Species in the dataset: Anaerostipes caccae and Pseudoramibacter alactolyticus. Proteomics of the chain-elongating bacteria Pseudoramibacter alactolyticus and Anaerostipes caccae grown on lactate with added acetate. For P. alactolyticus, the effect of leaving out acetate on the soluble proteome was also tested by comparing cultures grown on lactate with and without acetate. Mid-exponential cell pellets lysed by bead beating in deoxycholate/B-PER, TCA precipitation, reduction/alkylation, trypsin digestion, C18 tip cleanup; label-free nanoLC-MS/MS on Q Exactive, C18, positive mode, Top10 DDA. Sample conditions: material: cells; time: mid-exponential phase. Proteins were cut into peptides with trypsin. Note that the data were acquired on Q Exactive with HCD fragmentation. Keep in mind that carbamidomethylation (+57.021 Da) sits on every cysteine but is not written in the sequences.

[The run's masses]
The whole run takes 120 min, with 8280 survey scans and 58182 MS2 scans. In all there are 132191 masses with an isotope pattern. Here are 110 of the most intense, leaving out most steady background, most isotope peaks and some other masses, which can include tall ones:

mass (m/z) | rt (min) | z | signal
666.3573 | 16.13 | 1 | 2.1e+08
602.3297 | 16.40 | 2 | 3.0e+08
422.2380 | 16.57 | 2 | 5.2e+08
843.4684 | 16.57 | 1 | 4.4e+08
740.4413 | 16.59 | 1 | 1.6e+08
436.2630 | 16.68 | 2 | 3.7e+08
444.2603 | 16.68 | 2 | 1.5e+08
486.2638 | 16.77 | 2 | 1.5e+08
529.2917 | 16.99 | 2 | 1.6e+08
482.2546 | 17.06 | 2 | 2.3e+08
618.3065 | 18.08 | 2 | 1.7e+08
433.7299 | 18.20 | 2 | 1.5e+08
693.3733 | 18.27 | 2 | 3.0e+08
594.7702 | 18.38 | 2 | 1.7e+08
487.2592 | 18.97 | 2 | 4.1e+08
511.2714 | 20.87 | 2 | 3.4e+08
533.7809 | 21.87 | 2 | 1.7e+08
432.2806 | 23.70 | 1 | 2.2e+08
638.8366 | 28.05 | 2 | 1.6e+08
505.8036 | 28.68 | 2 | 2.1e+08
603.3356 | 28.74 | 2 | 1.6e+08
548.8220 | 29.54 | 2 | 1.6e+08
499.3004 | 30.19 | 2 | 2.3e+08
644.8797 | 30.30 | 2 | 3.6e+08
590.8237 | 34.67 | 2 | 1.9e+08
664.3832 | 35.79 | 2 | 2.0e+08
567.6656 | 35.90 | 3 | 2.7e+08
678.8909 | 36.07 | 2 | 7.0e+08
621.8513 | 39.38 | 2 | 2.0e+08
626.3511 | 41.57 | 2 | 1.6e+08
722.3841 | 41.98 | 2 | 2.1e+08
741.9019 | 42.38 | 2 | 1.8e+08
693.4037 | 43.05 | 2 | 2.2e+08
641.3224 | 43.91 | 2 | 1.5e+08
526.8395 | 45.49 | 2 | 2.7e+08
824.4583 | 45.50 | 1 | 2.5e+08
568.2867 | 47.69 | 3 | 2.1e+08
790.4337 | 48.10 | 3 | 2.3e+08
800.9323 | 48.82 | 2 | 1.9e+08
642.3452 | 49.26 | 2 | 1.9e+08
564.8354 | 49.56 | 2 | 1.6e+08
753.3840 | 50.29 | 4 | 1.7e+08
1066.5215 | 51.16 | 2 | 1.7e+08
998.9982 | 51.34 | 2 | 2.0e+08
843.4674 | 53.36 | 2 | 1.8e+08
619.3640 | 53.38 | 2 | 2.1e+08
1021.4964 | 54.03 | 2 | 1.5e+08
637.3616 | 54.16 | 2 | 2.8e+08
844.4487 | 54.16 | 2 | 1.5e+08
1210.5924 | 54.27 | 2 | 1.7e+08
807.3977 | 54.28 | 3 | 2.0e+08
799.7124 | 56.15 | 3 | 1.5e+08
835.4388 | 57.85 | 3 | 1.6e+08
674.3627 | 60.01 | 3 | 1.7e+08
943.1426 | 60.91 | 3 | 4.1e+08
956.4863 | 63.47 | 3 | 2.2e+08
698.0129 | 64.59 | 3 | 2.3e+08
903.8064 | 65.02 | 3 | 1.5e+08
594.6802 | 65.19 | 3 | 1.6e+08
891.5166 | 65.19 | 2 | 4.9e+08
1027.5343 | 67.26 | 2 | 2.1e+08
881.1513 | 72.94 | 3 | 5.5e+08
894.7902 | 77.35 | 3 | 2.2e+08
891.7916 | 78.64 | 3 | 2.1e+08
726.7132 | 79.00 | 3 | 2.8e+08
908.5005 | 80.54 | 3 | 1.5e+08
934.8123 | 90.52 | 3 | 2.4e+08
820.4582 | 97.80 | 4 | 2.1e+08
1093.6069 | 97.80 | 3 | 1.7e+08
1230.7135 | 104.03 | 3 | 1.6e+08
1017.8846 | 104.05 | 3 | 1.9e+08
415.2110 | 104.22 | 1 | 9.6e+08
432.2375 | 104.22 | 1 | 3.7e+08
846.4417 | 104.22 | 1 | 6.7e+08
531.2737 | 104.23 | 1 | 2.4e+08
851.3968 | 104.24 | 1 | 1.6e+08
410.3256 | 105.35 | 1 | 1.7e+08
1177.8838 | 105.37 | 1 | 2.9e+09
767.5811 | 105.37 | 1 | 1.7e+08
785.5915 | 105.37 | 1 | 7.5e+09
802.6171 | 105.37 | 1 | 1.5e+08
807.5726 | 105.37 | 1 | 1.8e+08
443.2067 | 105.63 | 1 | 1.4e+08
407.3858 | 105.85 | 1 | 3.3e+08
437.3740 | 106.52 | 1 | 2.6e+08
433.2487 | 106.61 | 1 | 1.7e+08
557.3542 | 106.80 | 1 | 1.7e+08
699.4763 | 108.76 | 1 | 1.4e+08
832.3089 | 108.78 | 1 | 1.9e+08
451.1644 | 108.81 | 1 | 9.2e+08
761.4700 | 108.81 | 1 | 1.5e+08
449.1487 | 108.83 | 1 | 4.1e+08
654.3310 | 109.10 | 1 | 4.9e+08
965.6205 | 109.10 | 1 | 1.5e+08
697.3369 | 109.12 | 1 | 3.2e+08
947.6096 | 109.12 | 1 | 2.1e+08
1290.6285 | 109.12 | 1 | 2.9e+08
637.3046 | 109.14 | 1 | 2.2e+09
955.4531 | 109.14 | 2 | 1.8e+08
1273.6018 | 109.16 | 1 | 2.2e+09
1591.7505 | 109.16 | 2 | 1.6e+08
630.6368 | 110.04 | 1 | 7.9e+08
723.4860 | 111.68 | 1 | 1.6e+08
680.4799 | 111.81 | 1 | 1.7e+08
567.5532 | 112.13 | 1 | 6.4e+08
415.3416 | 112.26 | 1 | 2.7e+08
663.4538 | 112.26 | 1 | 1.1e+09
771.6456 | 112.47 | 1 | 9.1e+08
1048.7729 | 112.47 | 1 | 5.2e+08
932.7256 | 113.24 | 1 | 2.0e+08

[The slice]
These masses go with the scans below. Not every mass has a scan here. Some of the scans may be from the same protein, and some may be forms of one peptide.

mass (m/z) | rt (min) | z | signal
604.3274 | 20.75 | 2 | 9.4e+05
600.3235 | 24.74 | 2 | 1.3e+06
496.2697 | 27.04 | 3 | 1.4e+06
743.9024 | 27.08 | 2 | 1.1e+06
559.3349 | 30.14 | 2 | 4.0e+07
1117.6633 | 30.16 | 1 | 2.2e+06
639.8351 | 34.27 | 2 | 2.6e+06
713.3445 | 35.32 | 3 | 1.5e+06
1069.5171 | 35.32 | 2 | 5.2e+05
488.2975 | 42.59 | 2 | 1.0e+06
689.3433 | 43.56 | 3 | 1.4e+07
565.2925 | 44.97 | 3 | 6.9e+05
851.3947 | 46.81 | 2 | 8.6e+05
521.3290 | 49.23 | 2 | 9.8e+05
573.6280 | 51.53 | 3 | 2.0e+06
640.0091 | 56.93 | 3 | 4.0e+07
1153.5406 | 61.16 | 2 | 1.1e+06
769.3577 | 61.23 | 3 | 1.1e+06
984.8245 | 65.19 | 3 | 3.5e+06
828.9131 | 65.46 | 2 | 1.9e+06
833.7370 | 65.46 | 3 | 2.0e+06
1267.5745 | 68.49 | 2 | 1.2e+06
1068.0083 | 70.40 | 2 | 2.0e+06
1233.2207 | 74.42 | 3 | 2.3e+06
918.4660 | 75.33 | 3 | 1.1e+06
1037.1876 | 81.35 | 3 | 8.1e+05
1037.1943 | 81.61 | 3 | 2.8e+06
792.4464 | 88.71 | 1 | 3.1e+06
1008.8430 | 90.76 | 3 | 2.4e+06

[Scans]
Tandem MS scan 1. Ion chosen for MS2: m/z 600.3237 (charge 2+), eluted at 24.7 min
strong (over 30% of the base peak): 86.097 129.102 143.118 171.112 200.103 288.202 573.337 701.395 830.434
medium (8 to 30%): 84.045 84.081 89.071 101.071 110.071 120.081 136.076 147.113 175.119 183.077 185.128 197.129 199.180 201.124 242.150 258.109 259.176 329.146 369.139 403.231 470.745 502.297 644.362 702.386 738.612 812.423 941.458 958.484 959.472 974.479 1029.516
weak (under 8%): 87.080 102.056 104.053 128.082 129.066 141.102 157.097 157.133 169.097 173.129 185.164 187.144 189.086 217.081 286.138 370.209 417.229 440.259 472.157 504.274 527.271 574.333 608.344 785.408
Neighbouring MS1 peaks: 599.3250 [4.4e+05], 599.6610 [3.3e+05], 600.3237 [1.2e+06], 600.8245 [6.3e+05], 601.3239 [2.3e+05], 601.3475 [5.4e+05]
Candidates, best first:
1. GLAQEGAAVDLR [99%]
Protein: Mannitol-specific phosphotransferase enzyme IIA component (mtlA, E6MGJ6)
Annotation:
| m/z | ion |
|---|---|
| 175.119 | y1 |
| 288.202 | y2 |
| 403.231 | y3 |
| 502.297 | y4 |
| 573.337 | y5 |
| 644.362 | y6 |
| 701.395 | y7 |
| 830.434 | y8 |
| 958.484 | y9 |
| 1029.516 | y10 |
| 171.112 | b2 |
| 242.150 | b3 |
| 370.209 | b4 |
| 812.423 | y8-H2O |
| 941.458 | y9-NH3 |
| 470.745 | y9-H2O++ |
| 143.118 | a2 |
| 129.066 | internal-GA |
| 157.133 | internal-LA-CO |
| 185.128 | internal-LA |
| 200.103 | internal-AQ |
| 258.109 | internal-QE |
| 286.138 | internal-AVD |
| 329.146 | internal-AQE |
| 84.045 | E-H2O immonium |
| 86.097 | L/I immonium |
| 101.071 | Q immonium |
| 102.056 | E immonium |

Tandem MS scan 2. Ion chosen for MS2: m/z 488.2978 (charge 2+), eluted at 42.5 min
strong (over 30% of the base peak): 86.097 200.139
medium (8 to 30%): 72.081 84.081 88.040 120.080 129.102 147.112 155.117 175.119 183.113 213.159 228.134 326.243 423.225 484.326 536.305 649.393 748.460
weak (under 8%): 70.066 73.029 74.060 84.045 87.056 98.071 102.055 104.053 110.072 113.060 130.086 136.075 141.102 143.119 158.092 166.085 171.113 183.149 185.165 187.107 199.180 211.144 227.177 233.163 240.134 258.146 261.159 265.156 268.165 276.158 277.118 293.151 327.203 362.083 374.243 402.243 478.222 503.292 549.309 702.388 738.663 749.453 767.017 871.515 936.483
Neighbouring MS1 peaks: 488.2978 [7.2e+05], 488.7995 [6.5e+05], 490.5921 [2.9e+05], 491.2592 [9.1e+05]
Candidates, best first:
1. NIVLLFEK [99%]
Protein: Ornithine carbamoyltransferase (argF, E6MEL9)
Annotation:
| m/z | ion |
|---|---|
| 147.112 | y1 |
| 276.158 | y2 |
| 423.225 | y3 |
| 536.305 | y4 |
| 649.393 | y5 |
| 748.460 | y6 |
| 228.134 | b2 |
| 327.203 | b3 |
| 129.102 | y1-H2O |
| 130.086 | y1-NH3 |
| 258.146 | y2-H2O |
| 87.056 | a1 |
| 200.139 | a2 |
| 185.165 | internal-IV-CO |
| 199.180 | internal-LL-CO |
| 213.159 | internal-IV |
| 227.177 | internal-LL |
| 233.163 | internal-LF-CO |
| 261.159 | internal-LF |
| 277.118 | internal-FE |
| 326.243 | internal-IVL |
| 374.243 | internal-LLF |
| 72.081 | V immonium |
| 84.045 | E-H2O immonium |
| 84.081 | K-NH3 immonium |
| 86.097 | L/I immonium |
| 102.055 | E immonium |
| 120.080 | F immonium |

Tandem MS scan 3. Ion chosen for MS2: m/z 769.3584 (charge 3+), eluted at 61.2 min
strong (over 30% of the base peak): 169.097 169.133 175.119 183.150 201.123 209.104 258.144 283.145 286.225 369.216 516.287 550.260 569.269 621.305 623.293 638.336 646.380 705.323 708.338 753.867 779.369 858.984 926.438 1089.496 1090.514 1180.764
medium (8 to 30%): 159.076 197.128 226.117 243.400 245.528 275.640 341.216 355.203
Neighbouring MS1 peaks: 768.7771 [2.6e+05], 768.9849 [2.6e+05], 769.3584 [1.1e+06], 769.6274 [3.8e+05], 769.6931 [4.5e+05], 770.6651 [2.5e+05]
Candidates, best first:
1. FYDGFVFGSPVYFASASGQMK picked at isotope +1 [90%]
Protein: Flavin reductase (HMP0721_1830, E6MIJ5)
Annotation:
| m/z | ion |
|---|---|
| 550.260 | y5 |
| 275.640 | y5++ |
| 621.305 | y6 |
| 708.338 | y7 |
| 779.369 | y8 |
| 926.438 | y9 |
| 1089.496 | y10 |
| 283.145 | a2 |

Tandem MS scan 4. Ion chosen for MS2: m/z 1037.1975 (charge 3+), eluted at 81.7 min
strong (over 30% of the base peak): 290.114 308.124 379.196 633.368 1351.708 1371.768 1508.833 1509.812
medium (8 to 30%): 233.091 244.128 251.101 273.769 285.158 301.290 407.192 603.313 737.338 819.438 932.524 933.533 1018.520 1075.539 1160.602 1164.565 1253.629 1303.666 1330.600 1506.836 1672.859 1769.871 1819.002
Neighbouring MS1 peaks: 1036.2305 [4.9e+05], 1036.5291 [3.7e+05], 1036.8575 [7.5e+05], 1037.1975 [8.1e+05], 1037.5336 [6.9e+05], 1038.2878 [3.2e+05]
Candidates, best first:
1. YSGVPVWN(+0.98)GLTDFYHPTQILADMLTIR picked at isotope +1 [85%]
Protein: Ornithine carbamoyltransferase (argF, E6MEL9)
Annotation:
| m/z | ion |
|---|---|
| 633.368 | y5 |
| 819.438 | y7 |
| 932.524 | y8 |
| 1371.768 | y12 |
| 1508.833 | y13 |
| 1160.602 | y20++ |
| 1253.629 | y21++ |
| 1351.708 | y23++ |
| 251.101 | b2 |
| 308.124 | b3 |
| 407.192 | b4 |
| 603.313 | b6 |
| 233.091 | b2-H2O |
| 290.114 | b3-H2O |
| 379.196 | a4 |
| 244.128 | internal-SGV |
| 933.533 | y8 13C |

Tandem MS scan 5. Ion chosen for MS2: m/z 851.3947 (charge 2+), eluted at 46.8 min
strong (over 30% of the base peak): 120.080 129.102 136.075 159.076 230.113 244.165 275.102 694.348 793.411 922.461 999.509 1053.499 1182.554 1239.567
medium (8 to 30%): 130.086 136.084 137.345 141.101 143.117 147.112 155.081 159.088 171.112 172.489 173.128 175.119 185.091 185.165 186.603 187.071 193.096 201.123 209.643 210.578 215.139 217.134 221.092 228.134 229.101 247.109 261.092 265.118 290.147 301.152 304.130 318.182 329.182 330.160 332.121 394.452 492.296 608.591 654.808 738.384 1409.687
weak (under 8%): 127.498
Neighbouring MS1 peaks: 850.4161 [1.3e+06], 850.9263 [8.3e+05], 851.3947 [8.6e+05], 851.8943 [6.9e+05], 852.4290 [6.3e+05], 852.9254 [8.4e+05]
Candidates, best first:
1. EYGLGEMEVSDAVFR [99%]
Protein: Ornithine carbamoyltransferase (argF, E6MEL9)
Annotation:
| m/z | ion |
|---|---|
| 175.119 | y1 |
| 492.296 | y4 |
| 694.348 | y6 |
| 793.411 | y7 |
| 922.461 | y8 |
| 1053.499 | y9 |
| 1182.554 | y10 |
| 1239.567 | y11 |
| 1409.687 | y13 |
| 275.102 | b2-H2O |
| 332.121 | b3-H2O |
| 265.118 | a2 |
| 143.117 | internal-GL-CO |
| 159.076 | internal-GE-CO |
| 171.112 | internal-GL |
| 187.071 | internal-GE |
| 193.096 | internal-YG-CO |
| 221.092 | internal-YG |
| 228.134 | internal-GLG |
| 261.092 | internal-EM |
| 318.182 | internal-AVF |
| 120.080 | F immonium |
| 136.075 | Y immonium |

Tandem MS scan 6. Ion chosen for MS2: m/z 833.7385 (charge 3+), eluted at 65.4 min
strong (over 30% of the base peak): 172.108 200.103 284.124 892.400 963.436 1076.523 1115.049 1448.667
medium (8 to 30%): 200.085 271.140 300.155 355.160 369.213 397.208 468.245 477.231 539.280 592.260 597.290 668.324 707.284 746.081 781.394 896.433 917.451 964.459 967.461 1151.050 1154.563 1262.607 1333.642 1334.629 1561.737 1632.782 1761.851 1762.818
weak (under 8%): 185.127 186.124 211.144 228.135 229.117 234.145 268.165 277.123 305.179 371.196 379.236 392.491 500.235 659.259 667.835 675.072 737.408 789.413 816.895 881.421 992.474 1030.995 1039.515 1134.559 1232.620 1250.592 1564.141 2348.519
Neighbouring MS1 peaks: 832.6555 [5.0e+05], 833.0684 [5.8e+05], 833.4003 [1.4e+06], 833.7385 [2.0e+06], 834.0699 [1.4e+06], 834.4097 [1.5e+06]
Candidates, best first: unidentified

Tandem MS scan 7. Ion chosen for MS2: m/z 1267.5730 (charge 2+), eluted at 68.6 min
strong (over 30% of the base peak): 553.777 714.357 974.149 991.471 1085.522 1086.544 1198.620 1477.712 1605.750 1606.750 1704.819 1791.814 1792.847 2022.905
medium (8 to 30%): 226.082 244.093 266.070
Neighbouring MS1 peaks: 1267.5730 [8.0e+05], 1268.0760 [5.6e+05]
Candidates, best first:
1. SSSSYTESVEDYIEEIYVNYR picked at isotope +1 [90%]
Protein: Iron dependent repressor DNA binding domain protein (HMP0721_0939, E6MG06)
Annotation:
| m/z | ion |
|---|---|
| 714.357 | y5 |
| 1085.522 | y8 |
| 1198.620 | y9 |
| 1605.750 | y12 |
| 1704.819 | y13 |
| 1791.814 | y14 |
| 244.093 | b3-H2O |
| 1606.750 | y12 13C |

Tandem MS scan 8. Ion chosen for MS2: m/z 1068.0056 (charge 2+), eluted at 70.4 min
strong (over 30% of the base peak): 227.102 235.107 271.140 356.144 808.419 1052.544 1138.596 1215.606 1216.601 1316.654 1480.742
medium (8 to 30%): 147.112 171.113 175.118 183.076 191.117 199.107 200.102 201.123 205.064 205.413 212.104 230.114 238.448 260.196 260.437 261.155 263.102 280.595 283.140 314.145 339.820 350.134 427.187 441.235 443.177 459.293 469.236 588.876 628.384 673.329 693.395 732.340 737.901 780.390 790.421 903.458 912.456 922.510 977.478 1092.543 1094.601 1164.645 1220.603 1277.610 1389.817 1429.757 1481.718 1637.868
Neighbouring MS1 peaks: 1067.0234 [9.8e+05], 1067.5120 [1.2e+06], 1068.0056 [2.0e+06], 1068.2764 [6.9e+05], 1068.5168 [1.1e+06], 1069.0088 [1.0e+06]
Candidates, best first:
1. DFSPEEITYMIDYAQALK picked at isotope +1 [99%]
Protein: Ornithine carbamoyltransferase (argF, E6MEL9)
Annotation:
| m/z | ion |
|---|---|
| 147.112 | y1 |
| 260.196 | y2 |
| 459.293 | y4 |
| 693.395 | y6 |
| 808.419 | y7 |
| 1052.544 | y9 |
| 1215.606 | y10 |
| 1316.654 | y11 |
| 263.102 | b2 |
| 350.134 | b3 |
| 235.107 | a2 |
| 271.140 | internal-AQA |
| 356.144 | internal-PEE |
| 443.177 | internal-SPEE |
| 1216.601 | y10 13C |

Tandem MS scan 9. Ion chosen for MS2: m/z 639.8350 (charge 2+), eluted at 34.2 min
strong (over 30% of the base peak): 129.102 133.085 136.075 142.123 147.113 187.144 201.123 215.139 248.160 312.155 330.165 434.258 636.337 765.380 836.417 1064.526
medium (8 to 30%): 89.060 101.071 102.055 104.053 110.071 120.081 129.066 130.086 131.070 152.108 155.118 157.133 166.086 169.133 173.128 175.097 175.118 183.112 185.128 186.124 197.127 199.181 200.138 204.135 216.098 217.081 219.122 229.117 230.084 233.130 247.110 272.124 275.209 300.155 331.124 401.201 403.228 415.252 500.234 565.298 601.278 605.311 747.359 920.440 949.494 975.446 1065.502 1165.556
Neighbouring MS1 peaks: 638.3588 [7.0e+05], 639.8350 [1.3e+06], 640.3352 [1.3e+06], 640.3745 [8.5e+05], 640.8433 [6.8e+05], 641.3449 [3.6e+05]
Candidates, best first:
1. ITDLAEAMSVTK [99%]
Protein: Iron dependent repressor DNA binding domain protein (HMP0721_0939, E6MG06)
Annotation:
| m/z | ion |
|---|---|
| 147.113 | y1 |
| 248.160 | y2 |
| 434.258 | y4 |
| 565.298 | y5 |
| 636.337 | y6 |
| 765.380 | y7 |
| 836.417 | y8 |
| 949.494 | y9 |
| 1064.526 | y10 |
| 215.139 | b2 |
| 330.165 | b3 |
| 129.102 | y1-H2O |
| 130.086 | y1-NH3 |
| 197.127 | b2-H2O |
| 312.155 | b3-H2O |
| 187.144 | a2 |
| 157.133 | internal-LA-CO |
| 173.128 | internal-VT-CO |
| 183.112 | internal-VT-H2O |
| 185.128 | internal-LA |
| 201.123 | internal-VT |
| 217.081 | internal-TD |
| 229.117 | internal-DL |
| 272.124 | internal-AEA |
| 300.155 | internal-DLA |
| 401.201 | internal-TDLA |
| 102.055 | E immonium |
| 104.053 | M immonium |

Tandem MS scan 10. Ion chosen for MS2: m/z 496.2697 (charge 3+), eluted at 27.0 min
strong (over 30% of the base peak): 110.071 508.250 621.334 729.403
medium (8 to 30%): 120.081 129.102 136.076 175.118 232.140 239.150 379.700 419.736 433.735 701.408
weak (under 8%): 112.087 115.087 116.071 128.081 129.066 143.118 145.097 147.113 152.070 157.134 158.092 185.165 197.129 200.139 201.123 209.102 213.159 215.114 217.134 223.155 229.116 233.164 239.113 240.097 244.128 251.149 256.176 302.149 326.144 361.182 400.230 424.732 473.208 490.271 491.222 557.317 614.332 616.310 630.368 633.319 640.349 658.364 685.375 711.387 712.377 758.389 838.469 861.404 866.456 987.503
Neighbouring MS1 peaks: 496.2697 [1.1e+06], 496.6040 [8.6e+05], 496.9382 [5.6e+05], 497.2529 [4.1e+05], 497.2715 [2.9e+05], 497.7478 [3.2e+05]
Candidates, best first:
1. VRPFGTAHLFEGR [99%]
Protein: Pyridoxamine 5'-phosphate oxidase family protein (HMP0721_2399, E6MK63)
Annotation:
| m/z | ion |
|---|---|
| 175.118 | y1 |
| 232.140 | y2 |
| 361.182 | y3 |
| 508.250 | y4 |
| 621.334 | y5 |
| 758.389 | y6 |
| 379.700 | y6++ |
| 987.503 | y9 |
| 616.310 | y11++ |
| 256.176 | b2 |
| 557.317 | b5 |
| 658.364 | b6 |
| 729.403 | b7 |
| 866.456 | b8 |
| 433.735 | b8++ |
| 490.271 | b9++ |
| 158.092 | y1-NH3 |
| 215.114 | y2-NH3 |
| 491.222 | y4-NH3 |
| 239.150 | b2-NH3 |
| 120.081 | b2-NH3++ |
| 640.349 | b6-H2O |
| 711.387 | b7-H2O |
| 712.377 | b7-NH3 |
| 424.732 | b8-H2O++ |
| 630.368 | a6 |
| 701.408 | a7 |
| 838.469 | a8 |
| 209.102 | internal-AH |
| 223.155 | internal-HL-CO |
| 251.149 | internal-HL |
| 302.149 | internal-PFG |
| 110.071 | H immonium |
| 112.087 | R-NH3 immonium |

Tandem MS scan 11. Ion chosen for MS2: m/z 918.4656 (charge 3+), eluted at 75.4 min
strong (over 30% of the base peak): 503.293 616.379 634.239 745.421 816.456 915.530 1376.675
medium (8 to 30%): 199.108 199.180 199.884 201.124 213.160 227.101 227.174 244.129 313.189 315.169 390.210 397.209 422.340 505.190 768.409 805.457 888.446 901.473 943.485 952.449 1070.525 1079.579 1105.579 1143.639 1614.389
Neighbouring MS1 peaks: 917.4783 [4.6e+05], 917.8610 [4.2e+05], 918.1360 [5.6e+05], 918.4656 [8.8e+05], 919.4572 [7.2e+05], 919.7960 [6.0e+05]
Candidates, best first:
1. LVTITNFMNAPEYDEVVAEIIQSR picked at isotope +1 [80%]
Protein: Mannitol-specific phosphotransferase enzyme IIA component (mtlA, E6MGJ6), if the peptide is right
Annotation:
| m/z | ion |
|---|---|
| 390.210 | y3 |
| 503.293 | y4 |
| 616.379 | y5 |
| 745.421 | y6 |
| 816.456 | y7 |
| 915.530 | y8 |
| 1143.639 | y10 |
| 213.160 | b2 |
| 1105.579 | b10 |
| 199.108 | internal-PE-CO |
| 199.180 | internal-II-CO |
| 201.124 | internal-VT |
| 227.101 | internal-PE |
| 227.174 | internal-II |
| 505.190 | internal-PEYD |
| 634.239 | internal-PEYDE |

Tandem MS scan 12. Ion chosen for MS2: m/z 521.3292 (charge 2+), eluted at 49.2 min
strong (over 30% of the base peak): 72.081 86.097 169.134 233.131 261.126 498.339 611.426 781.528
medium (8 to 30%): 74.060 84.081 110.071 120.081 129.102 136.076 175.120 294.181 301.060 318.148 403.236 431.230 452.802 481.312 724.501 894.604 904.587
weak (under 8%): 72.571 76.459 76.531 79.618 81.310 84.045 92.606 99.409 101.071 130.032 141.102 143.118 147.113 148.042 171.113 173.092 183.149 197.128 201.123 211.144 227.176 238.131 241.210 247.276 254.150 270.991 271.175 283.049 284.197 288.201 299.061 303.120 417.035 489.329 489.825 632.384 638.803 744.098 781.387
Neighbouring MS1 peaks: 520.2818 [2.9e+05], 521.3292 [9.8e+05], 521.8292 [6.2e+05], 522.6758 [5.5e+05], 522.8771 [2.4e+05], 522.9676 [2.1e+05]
Candidates, best first: no reliable match

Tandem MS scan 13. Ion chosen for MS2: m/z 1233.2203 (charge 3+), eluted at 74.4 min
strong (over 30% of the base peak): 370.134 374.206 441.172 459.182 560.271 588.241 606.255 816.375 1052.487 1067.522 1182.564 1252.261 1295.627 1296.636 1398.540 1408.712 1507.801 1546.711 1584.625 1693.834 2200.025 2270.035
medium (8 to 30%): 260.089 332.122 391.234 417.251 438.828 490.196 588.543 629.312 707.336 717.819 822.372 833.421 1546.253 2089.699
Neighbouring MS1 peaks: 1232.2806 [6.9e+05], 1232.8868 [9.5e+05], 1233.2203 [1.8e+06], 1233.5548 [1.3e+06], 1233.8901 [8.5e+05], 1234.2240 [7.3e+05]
Candidates, best first:
1. SGDAGAFPIYADFDACTEDADVIIDFSHFSAFPK picked at isotope +1 [90%]
Protein: 4-hydroxy-tetrahydrodipicolinate reductase (dapB, E6MK29)
Annotation:
| m/z | ion |
|---|---|
| 391.234 | y3 |
| 833.421 | y7 |
| 1067.522 | y9 |
| 1182.564 | y10 |
| 1295.627 | y11 |
| 1408.712 | y12 |
| 1507.801 | y13 |
| 1693.834 | y15 |
| 2270.035 | y20 |
| 260.089 | b3 |
| 459.182 | b6 |
| 606.255 | b7 |
| 816.375 | b9 |
| 374.206 | y3-NH3 |
| 370.134 | b5-H2O |
| 441.172 | b6-H2O |
| 588.241 | b7-H2O |
| 560.271 | internal-PIYAD |
| 707.336 | internal-PIYADF |
| 1296.636 | y11 13C |

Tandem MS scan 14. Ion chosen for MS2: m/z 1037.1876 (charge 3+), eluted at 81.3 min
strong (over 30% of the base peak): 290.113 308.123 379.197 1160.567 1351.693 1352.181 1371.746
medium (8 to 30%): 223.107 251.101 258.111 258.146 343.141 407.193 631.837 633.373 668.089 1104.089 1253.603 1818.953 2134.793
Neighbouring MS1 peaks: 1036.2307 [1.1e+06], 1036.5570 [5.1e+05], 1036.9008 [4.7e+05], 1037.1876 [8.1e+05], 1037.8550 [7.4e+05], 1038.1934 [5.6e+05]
Candidates, best first:
1. YSGVPVWN(+0.98)GLTDFYHPTQILADMLTIR picked at isotope +1 [90%]
Protein: Ornithine carbamoyltransferase (argF, E6MEL9)
Annotation:
| m/z | ion |
|---|---|
| 633.373 | y5 |
| 1371.746 | y12 |
| 1818.953 | y15 |
| 1160.567 | y20++ |
| 1253.603 | y21++ |
| 1351.693 | y23++ |
| 251.101 | b2 |
| 308.123 | b3 |
| 407.193 | b4 |
| 290.113 | b3-H2O |
| 223.107 | a2 |
| 379.197 | a4 |

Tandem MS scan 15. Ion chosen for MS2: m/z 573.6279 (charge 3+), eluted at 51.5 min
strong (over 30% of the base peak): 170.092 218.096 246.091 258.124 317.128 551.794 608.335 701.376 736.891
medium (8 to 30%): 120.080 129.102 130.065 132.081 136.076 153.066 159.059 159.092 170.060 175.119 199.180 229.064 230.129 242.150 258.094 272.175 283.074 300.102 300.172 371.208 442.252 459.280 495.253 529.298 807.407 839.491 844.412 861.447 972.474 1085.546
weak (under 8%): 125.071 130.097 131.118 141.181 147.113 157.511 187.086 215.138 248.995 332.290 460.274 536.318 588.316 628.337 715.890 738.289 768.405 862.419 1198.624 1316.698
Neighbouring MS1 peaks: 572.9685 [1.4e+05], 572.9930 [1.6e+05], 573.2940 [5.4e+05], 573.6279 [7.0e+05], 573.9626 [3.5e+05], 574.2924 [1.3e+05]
Candidates, best first:
1. NMAWLLQCIEAGRR picked at isotope +1 [99%]
Protein: Flavin reductase (HMP0721_1830, E6MIJ5)
Annotation:
| m/z | ion |
|---|---|
| 175.119 | y1 |
| 459.280 | y4 |
| 588.316 | y5 |
| 495.253 | y8++ |
| 551.794 | y9++ |
| 608.335 | y10++ |
| 701.376 | y11++ |
| 736.891 | y12++ |
| 246.091 | b2 |
| 317.128 | b3 |
| 442.252 | y4-NH3 |
| 844.412 | y7-NH3 |
| 972.474 | y8-NH3 |
| 1085.546 | y9-NH3 |
| 229.064 | b2-NH3 |
| 300.102 | b3-NH3 |
| 218.096 | a2 |
| 230.129 | internal-AW-CO |
| 242.150 | internal-LQ |
| 258.124 | internal-AW |
| 272.175 | internal-WL-CO |
| 300.172 | internal-WL |
| 371.208 | internal-AWL |
| 159.092 | W immonium |

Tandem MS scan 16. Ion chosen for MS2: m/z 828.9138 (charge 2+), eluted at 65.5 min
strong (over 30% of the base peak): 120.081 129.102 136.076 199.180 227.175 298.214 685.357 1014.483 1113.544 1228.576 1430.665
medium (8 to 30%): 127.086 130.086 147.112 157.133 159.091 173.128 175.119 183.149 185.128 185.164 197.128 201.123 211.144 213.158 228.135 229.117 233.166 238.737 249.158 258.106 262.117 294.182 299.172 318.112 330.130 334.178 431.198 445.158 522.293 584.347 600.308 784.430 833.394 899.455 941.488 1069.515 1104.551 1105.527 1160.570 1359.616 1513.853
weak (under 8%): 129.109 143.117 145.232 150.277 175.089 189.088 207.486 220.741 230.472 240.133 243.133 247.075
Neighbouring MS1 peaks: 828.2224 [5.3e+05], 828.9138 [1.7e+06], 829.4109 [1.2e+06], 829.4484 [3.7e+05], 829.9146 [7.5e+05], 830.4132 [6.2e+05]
Candidates, best first:
1. ILAMDVDDVYDLFK [99%]
Protein: Mannitol-specific phosphotransferase enzyme IIA component (mtlA, E6MGJ6)
Annotation:
| m/z | ion |
|---|---|
| 147.112 | y1 |
| 294.182 | y2 |
| 522.293 | y4 |
| 685.357 | y5 |
| 784.430 | y6 |
| 899.455 | y7 |
| 1014.483 | y8 |
| 1113.544 | y9 |
| 1228.576 | y10 |
| 1359.616 | y11 |
| 1430.665 | y12 |
| 227.175 | b2 |
| 298.214 | b3 |
| 129.102 | y1-H2O |
| 130.086 | y1-NH3 |
| 199.180 | a2 |
| 157.133 | internal-LA-CO |
| 185.128 | internal-LA |
| 201.123 | internal-DL-CO |
| 229.117 | internal-DL |
| 247.075 | internal-MD |
| 318.112 | internal-AMD |
| 330.130 | internal-DVD |
| 431.198 | internal-LAMD |
| 445.158 | internal-DVDD |
| 120.081 | F immonium |
| 136.076 | Y immonium |

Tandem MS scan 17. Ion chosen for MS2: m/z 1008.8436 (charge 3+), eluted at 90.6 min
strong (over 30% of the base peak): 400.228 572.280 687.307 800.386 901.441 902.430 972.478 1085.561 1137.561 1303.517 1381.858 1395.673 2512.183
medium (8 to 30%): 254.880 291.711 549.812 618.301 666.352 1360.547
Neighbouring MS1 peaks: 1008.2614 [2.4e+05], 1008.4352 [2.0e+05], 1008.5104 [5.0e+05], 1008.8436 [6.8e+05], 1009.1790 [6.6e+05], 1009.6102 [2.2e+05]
Candidates, best first:
1. ADLKQVEQFLNDAGVYFLATLDGDQPR picked at isotope +1 [85%]
Protein: Pyridoxamine 5'-phosphate oxidase family protein (HMP0721_2399, E6MK63)
Annotation:
| m/z | ion |
|---|---|
| 400.228 | y3 |
| 572.280 | y5 |
| 687.307 | y6 |
| 800.386 | y7 |
| 901.441 | y8 |
| 972.478 | y9 |
| 1085.561 | y10 |

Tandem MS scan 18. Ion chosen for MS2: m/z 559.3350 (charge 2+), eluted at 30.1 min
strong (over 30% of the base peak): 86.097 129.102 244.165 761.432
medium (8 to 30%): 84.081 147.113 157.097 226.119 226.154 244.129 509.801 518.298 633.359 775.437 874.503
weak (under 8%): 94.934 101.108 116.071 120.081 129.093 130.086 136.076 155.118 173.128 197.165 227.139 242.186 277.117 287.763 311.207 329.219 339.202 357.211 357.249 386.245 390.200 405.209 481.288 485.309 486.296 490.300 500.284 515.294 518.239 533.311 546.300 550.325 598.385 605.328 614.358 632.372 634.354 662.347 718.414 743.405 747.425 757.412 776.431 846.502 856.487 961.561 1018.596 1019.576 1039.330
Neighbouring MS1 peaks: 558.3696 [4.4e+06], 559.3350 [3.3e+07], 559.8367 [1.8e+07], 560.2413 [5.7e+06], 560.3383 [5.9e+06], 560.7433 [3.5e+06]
Candidates, best first:
1. KIYQIEVPK [85%]
Protein: Bacterial membrane protein YfhO (HMP0721_1440, E6MHF5)
Annotation:
| m/z | ion |
|---|---|
| 147.113 | y1 |
| 244.165 | y2 |
| 357.211 | y6++ |
| 242.186 | b2 |
| 533.311 | b4 |
| 775.437 | b6 |
| 874.503 | b7 |
| 129.102 | y1-H2O |
| 130.086 | y1-NH3 |
| 226.154 | y2-H2O |
| 227.139 | y2-NH3 |
| 515.294 | b4-H2O |
| 856.487 | b7-H2O |
| 101.108 | a1 |
| 846.502 | a7 |
| 550.325 | precursor-H2O++ |
| 518.298 | internal-IYQI |
| 84.081 | K-NH3 immonium |
| 86.097 | L/I immonium |
| 136.076 | Y immonium |

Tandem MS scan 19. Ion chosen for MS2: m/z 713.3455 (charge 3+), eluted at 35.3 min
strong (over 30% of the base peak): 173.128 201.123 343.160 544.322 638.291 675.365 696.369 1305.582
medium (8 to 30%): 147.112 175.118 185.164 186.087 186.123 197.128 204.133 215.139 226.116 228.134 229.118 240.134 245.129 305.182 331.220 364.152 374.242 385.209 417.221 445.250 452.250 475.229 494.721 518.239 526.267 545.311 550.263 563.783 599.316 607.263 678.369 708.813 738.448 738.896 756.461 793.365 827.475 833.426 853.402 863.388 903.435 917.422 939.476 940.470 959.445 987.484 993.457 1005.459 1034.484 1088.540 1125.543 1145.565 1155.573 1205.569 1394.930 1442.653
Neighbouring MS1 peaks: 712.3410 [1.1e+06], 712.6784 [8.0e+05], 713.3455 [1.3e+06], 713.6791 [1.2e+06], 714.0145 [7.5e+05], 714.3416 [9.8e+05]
Candidates, best first:
1. SELRVEICSACHPFFTGK [99%]
Protein: Large ribosomal subunit protein bL31 (rpmE, E6MEV1)
Annotation:
| m/z | ion |
|---|---|
| 147.112 | y1 |
| 204.133 | y2 |
| 305.182 | y3 |
| 452.250 | y4 |
| 599.316 | y5 |
| 696.369 | y6 |
| 833.426 | y7 |
| 417.221 | y7++ |
| 993.457 | y8 |
| 827.475 | b7 |
| 987.484 | b8 |
| 1145.565 | b10 |
| 1305.582 | b11 |
| 1442.653 | b12 |
| 917.422 | b15++ |
| 186.123 | y2-H2O |
| 678.369 | y6-H2O |
| 959.445 | b16-NH3++ |
| 550.263 | internal-PFFTG |

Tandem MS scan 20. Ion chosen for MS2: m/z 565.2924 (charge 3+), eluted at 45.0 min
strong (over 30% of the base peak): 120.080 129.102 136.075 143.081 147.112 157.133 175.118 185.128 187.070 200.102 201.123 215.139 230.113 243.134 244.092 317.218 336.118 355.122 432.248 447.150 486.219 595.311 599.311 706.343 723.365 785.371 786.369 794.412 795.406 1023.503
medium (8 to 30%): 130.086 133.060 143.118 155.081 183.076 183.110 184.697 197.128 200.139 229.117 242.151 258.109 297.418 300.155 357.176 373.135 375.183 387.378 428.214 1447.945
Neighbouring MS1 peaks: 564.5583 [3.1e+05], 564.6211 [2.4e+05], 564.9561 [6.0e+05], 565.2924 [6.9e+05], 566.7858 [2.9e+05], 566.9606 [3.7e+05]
Candidates, best first: not identified

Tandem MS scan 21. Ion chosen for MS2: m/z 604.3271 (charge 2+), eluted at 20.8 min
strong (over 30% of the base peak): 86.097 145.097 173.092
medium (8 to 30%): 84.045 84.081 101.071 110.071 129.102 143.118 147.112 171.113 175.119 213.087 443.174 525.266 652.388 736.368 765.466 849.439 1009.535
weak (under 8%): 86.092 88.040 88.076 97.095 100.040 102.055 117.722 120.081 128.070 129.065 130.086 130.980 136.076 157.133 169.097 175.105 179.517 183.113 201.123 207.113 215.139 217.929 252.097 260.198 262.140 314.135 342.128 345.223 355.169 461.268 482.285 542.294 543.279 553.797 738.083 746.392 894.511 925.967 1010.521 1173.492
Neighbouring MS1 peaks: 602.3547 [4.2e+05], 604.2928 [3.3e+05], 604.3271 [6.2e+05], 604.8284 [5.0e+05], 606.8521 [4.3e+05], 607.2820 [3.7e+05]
Candidates, best first:
1. TPDELGIHAVR [99%]
Protein: 4-hydroxy-tetrahydrodipicolinate reductase (dapB, E6MK29)
Annotation:
| m/z | ion |
|---|---|
| 175.119 | y1 |
| 345.223 | y3 |
| 482.285 | y4 |
| 652.388 | y6 |
| 765.466 | y7 |
| 894.511 | y8 |
| 1009.535 | y9 |
| 553.797 | y10++ |
| 314.135 | b3 |
| 443.174 | b4 |
| 171.113 | a2 |
| 342.128 | internal-PDE |
| 84.045 | E-H2O immonium |
| 86.097 | L/I immonium |
| 88.040 | D immonium |
| 102.055 | E immonium |
| 110.071 | H immonium |

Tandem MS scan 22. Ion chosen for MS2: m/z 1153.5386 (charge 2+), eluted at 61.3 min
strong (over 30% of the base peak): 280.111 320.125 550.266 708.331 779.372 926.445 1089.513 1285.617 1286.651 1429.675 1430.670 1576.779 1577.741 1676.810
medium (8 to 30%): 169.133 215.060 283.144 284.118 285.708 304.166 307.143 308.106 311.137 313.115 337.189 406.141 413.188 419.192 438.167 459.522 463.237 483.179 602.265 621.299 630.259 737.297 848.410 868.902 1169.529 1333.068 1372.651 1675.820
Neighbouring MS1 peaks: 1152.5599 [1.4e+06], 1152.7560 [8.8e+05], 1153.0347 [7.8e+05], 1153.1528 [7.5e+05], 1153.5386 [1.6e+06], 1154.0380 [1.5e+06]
Candidates, best first:
1. FYDGFVFGSPVYFASASGQMK picked at isotope +1 [99%]
Protein: Flavin reductase (HMP0721_1830, E6MIJ5)
Annotation:
| m/z | ion |
|---|---|
| 463.237 | y4 |
| 550.266 | y5 |
| 621.299 | y6 |
| 708.331 | y7 |
| 779.372 | y8 |
| 926.445 | y9 |
| 1089.513 | y10 |
| 1285.617 | y12 |
| 1372.651 | y13 |
| 1429.675 | y14 |
| 1675.820 | y16 |
| 311.137 | b2 |
| 483.179 | b4 |
| 630.259 | b5 |
| 283.144 | a2 |
| 602.265 | a5 |
| 304.166 | internal-GFV |
| 320.125 | internal-DGF |
| 419.192 | internal-DGFV |
| 1430.670 | y14 13C |
| 1676.810 | y16 13C |

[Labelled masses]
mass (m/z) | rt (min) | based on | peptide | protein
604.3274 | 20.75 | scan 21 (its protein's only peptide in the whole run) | TPDELGIHAVR | dapB (rests on one peptide)
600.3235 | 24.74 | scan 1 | GLAQEGAAVDLR | mtlA
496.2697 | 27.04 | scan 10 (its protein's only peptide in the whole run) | VRPFGTAHLFEGR | Pyridoxamine 5'-phosphate oxidase family protein (E6MK63) (rests on one peptide)
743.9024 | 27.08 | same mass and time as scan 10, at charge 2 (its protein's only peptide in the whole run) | VRPFGTAHLFEGR | Pyridoxamine 5'-phosphate oxidase family protein (E6MK63) (rests on one peptide)
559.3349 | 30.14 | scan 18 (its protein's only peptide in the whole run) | KIYQIEVPK | Bacterial membrane protein YfhO (E6MHF5) (rests on one peptide)
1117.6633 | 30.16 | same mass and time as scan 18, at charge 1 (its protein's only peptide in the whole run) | KIYQIEVPK | Bacterial membrane protein YfhO (E6MHF5) (rests on one peptide)
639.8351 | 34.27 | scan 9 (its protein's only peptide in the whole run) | ITDLAEAMSVTK | Iron dependent repressor DNA binding domain protein (E6MG06) (rests on one peptide)
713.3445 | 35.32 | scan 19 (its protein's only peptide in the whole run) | SELRVEICSACHPFFTGK | rpmE (rests on one peptide)
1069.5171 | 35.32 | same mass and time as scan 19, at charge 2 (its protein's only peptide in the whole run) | SELRVEICSACHPFFTGK | rpmE (rests on one peptide)
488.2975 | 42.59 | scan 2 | NIVLLFEK | argF
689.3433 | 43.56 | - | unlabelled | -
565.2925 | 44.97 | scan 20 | unlabelled | -
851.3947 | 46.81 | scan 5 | EYGLGEMEVSDAVFR | argF
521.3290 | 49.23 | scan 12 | unlabelled | -
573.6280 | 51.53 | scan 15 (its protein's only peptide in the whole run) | NMAWLLQCIEAGRR picked at isotope +1 | Flavin reductase (E6MIJ5) (rests on one peptide)
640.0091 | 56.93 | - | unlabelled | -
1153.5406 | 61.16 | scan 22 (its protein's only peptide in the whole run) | FYDGFVFGSPVYFASASGQMK picked at isotope +1 | Flavin reductase (E6MIJ5) (rests on one peptide)
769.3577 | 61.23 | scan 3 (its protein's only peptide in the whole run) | FYDGFVFGSPVYFASASGQMK picked at isotope +1 | Flavin reductase (E6MIJ5) (rests on one peptide)
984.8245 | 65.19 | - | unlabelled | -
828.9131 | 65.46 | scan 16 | ILAMDVDDVYDLFK | mtlA
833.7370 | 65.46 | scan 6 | unlabelled | -
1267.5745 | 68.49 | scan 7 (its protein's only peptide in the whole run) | SSSSYTESVEDYIEEIYVNYR picked at isotope +1 | Iron dependent repressor DNA binding domain protein (E6MG06) (rests on one peptide)
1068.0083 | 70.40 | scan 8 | DFSPEEITYMIDYAQALK picked at isotope +1 | argF
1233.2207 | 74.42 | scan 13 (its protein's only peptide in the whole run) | SGDAGAFPIYADFDACTEDADVIIDFSHFSAFPK picked at isotope +1 | dapB (rests on one peptide)
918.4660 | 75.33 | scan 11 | LVTITNFMNAPEYDEVVAEIIQSR picked at isotope +1 (uncertain) | mtlA, if the peptide is right
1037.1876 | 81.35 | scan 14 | YSGVPVWN(+0.98)GLTDFYHPTQILADMLTIR picked at isotope +1 | argF
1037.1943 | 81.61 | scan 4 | YSGVPVWN(+0.98)GLTDFYHPTQILADMLTIR picked at isotope +1 | argF
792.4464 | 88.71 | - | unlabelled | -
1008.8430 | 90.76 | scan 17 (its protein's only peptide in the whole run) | ADLKQVEQFLNDAGVYFLATLDGDQPR picked at isotope +1 | Pyridoxamine 5'-phosphate oxidase family protein (E6MK63) (rests on one peptide)

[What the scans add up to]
- Scans 1 and 16: 2 peptides of Mannitol-specific phosphotransferase enzyme IIA component (mtlA, E6MGJ6). These scans cover residues 357-368 and 621-634 of its 634 residues. Scan 11 may belong here too.
- Scans 2, 4, 5, 8 and 14: 4 peptides of Ornithine carbamoyltransferase (argF, E6MEL9). These scans cover residues 13-30, 46-53, 117-143 and 286-300 of its 339 residues.
- Scans 3, 15 and 22: 2 peptides of Flavin reductase (HMP0721_1830, E6MIJ5). These scans cover residues 113-133 and 218-231 of its 249 residues.
- Scans 7 and 9: 2 peptides of Iron dependent repressor DNA binding domain protein (HMP0721_0939, E6MG06). These scans cover residues 11-31 and 39-50 of its 141 residues.
- Scans 10 and 17: 2 peptides of Pyridoxamine 5'-phosphate oxidase family protein (HMP0721_2399, E6MK63). These scans cover residues 2-41 of its 133 residues.
- Scans 13 and 21: 2 peptides of 4-hydroxy-tetrahydrodipicolinate reductase (dapB, E6MK29). These scans cover residues 37-70 and 187-197 of its 255 residues.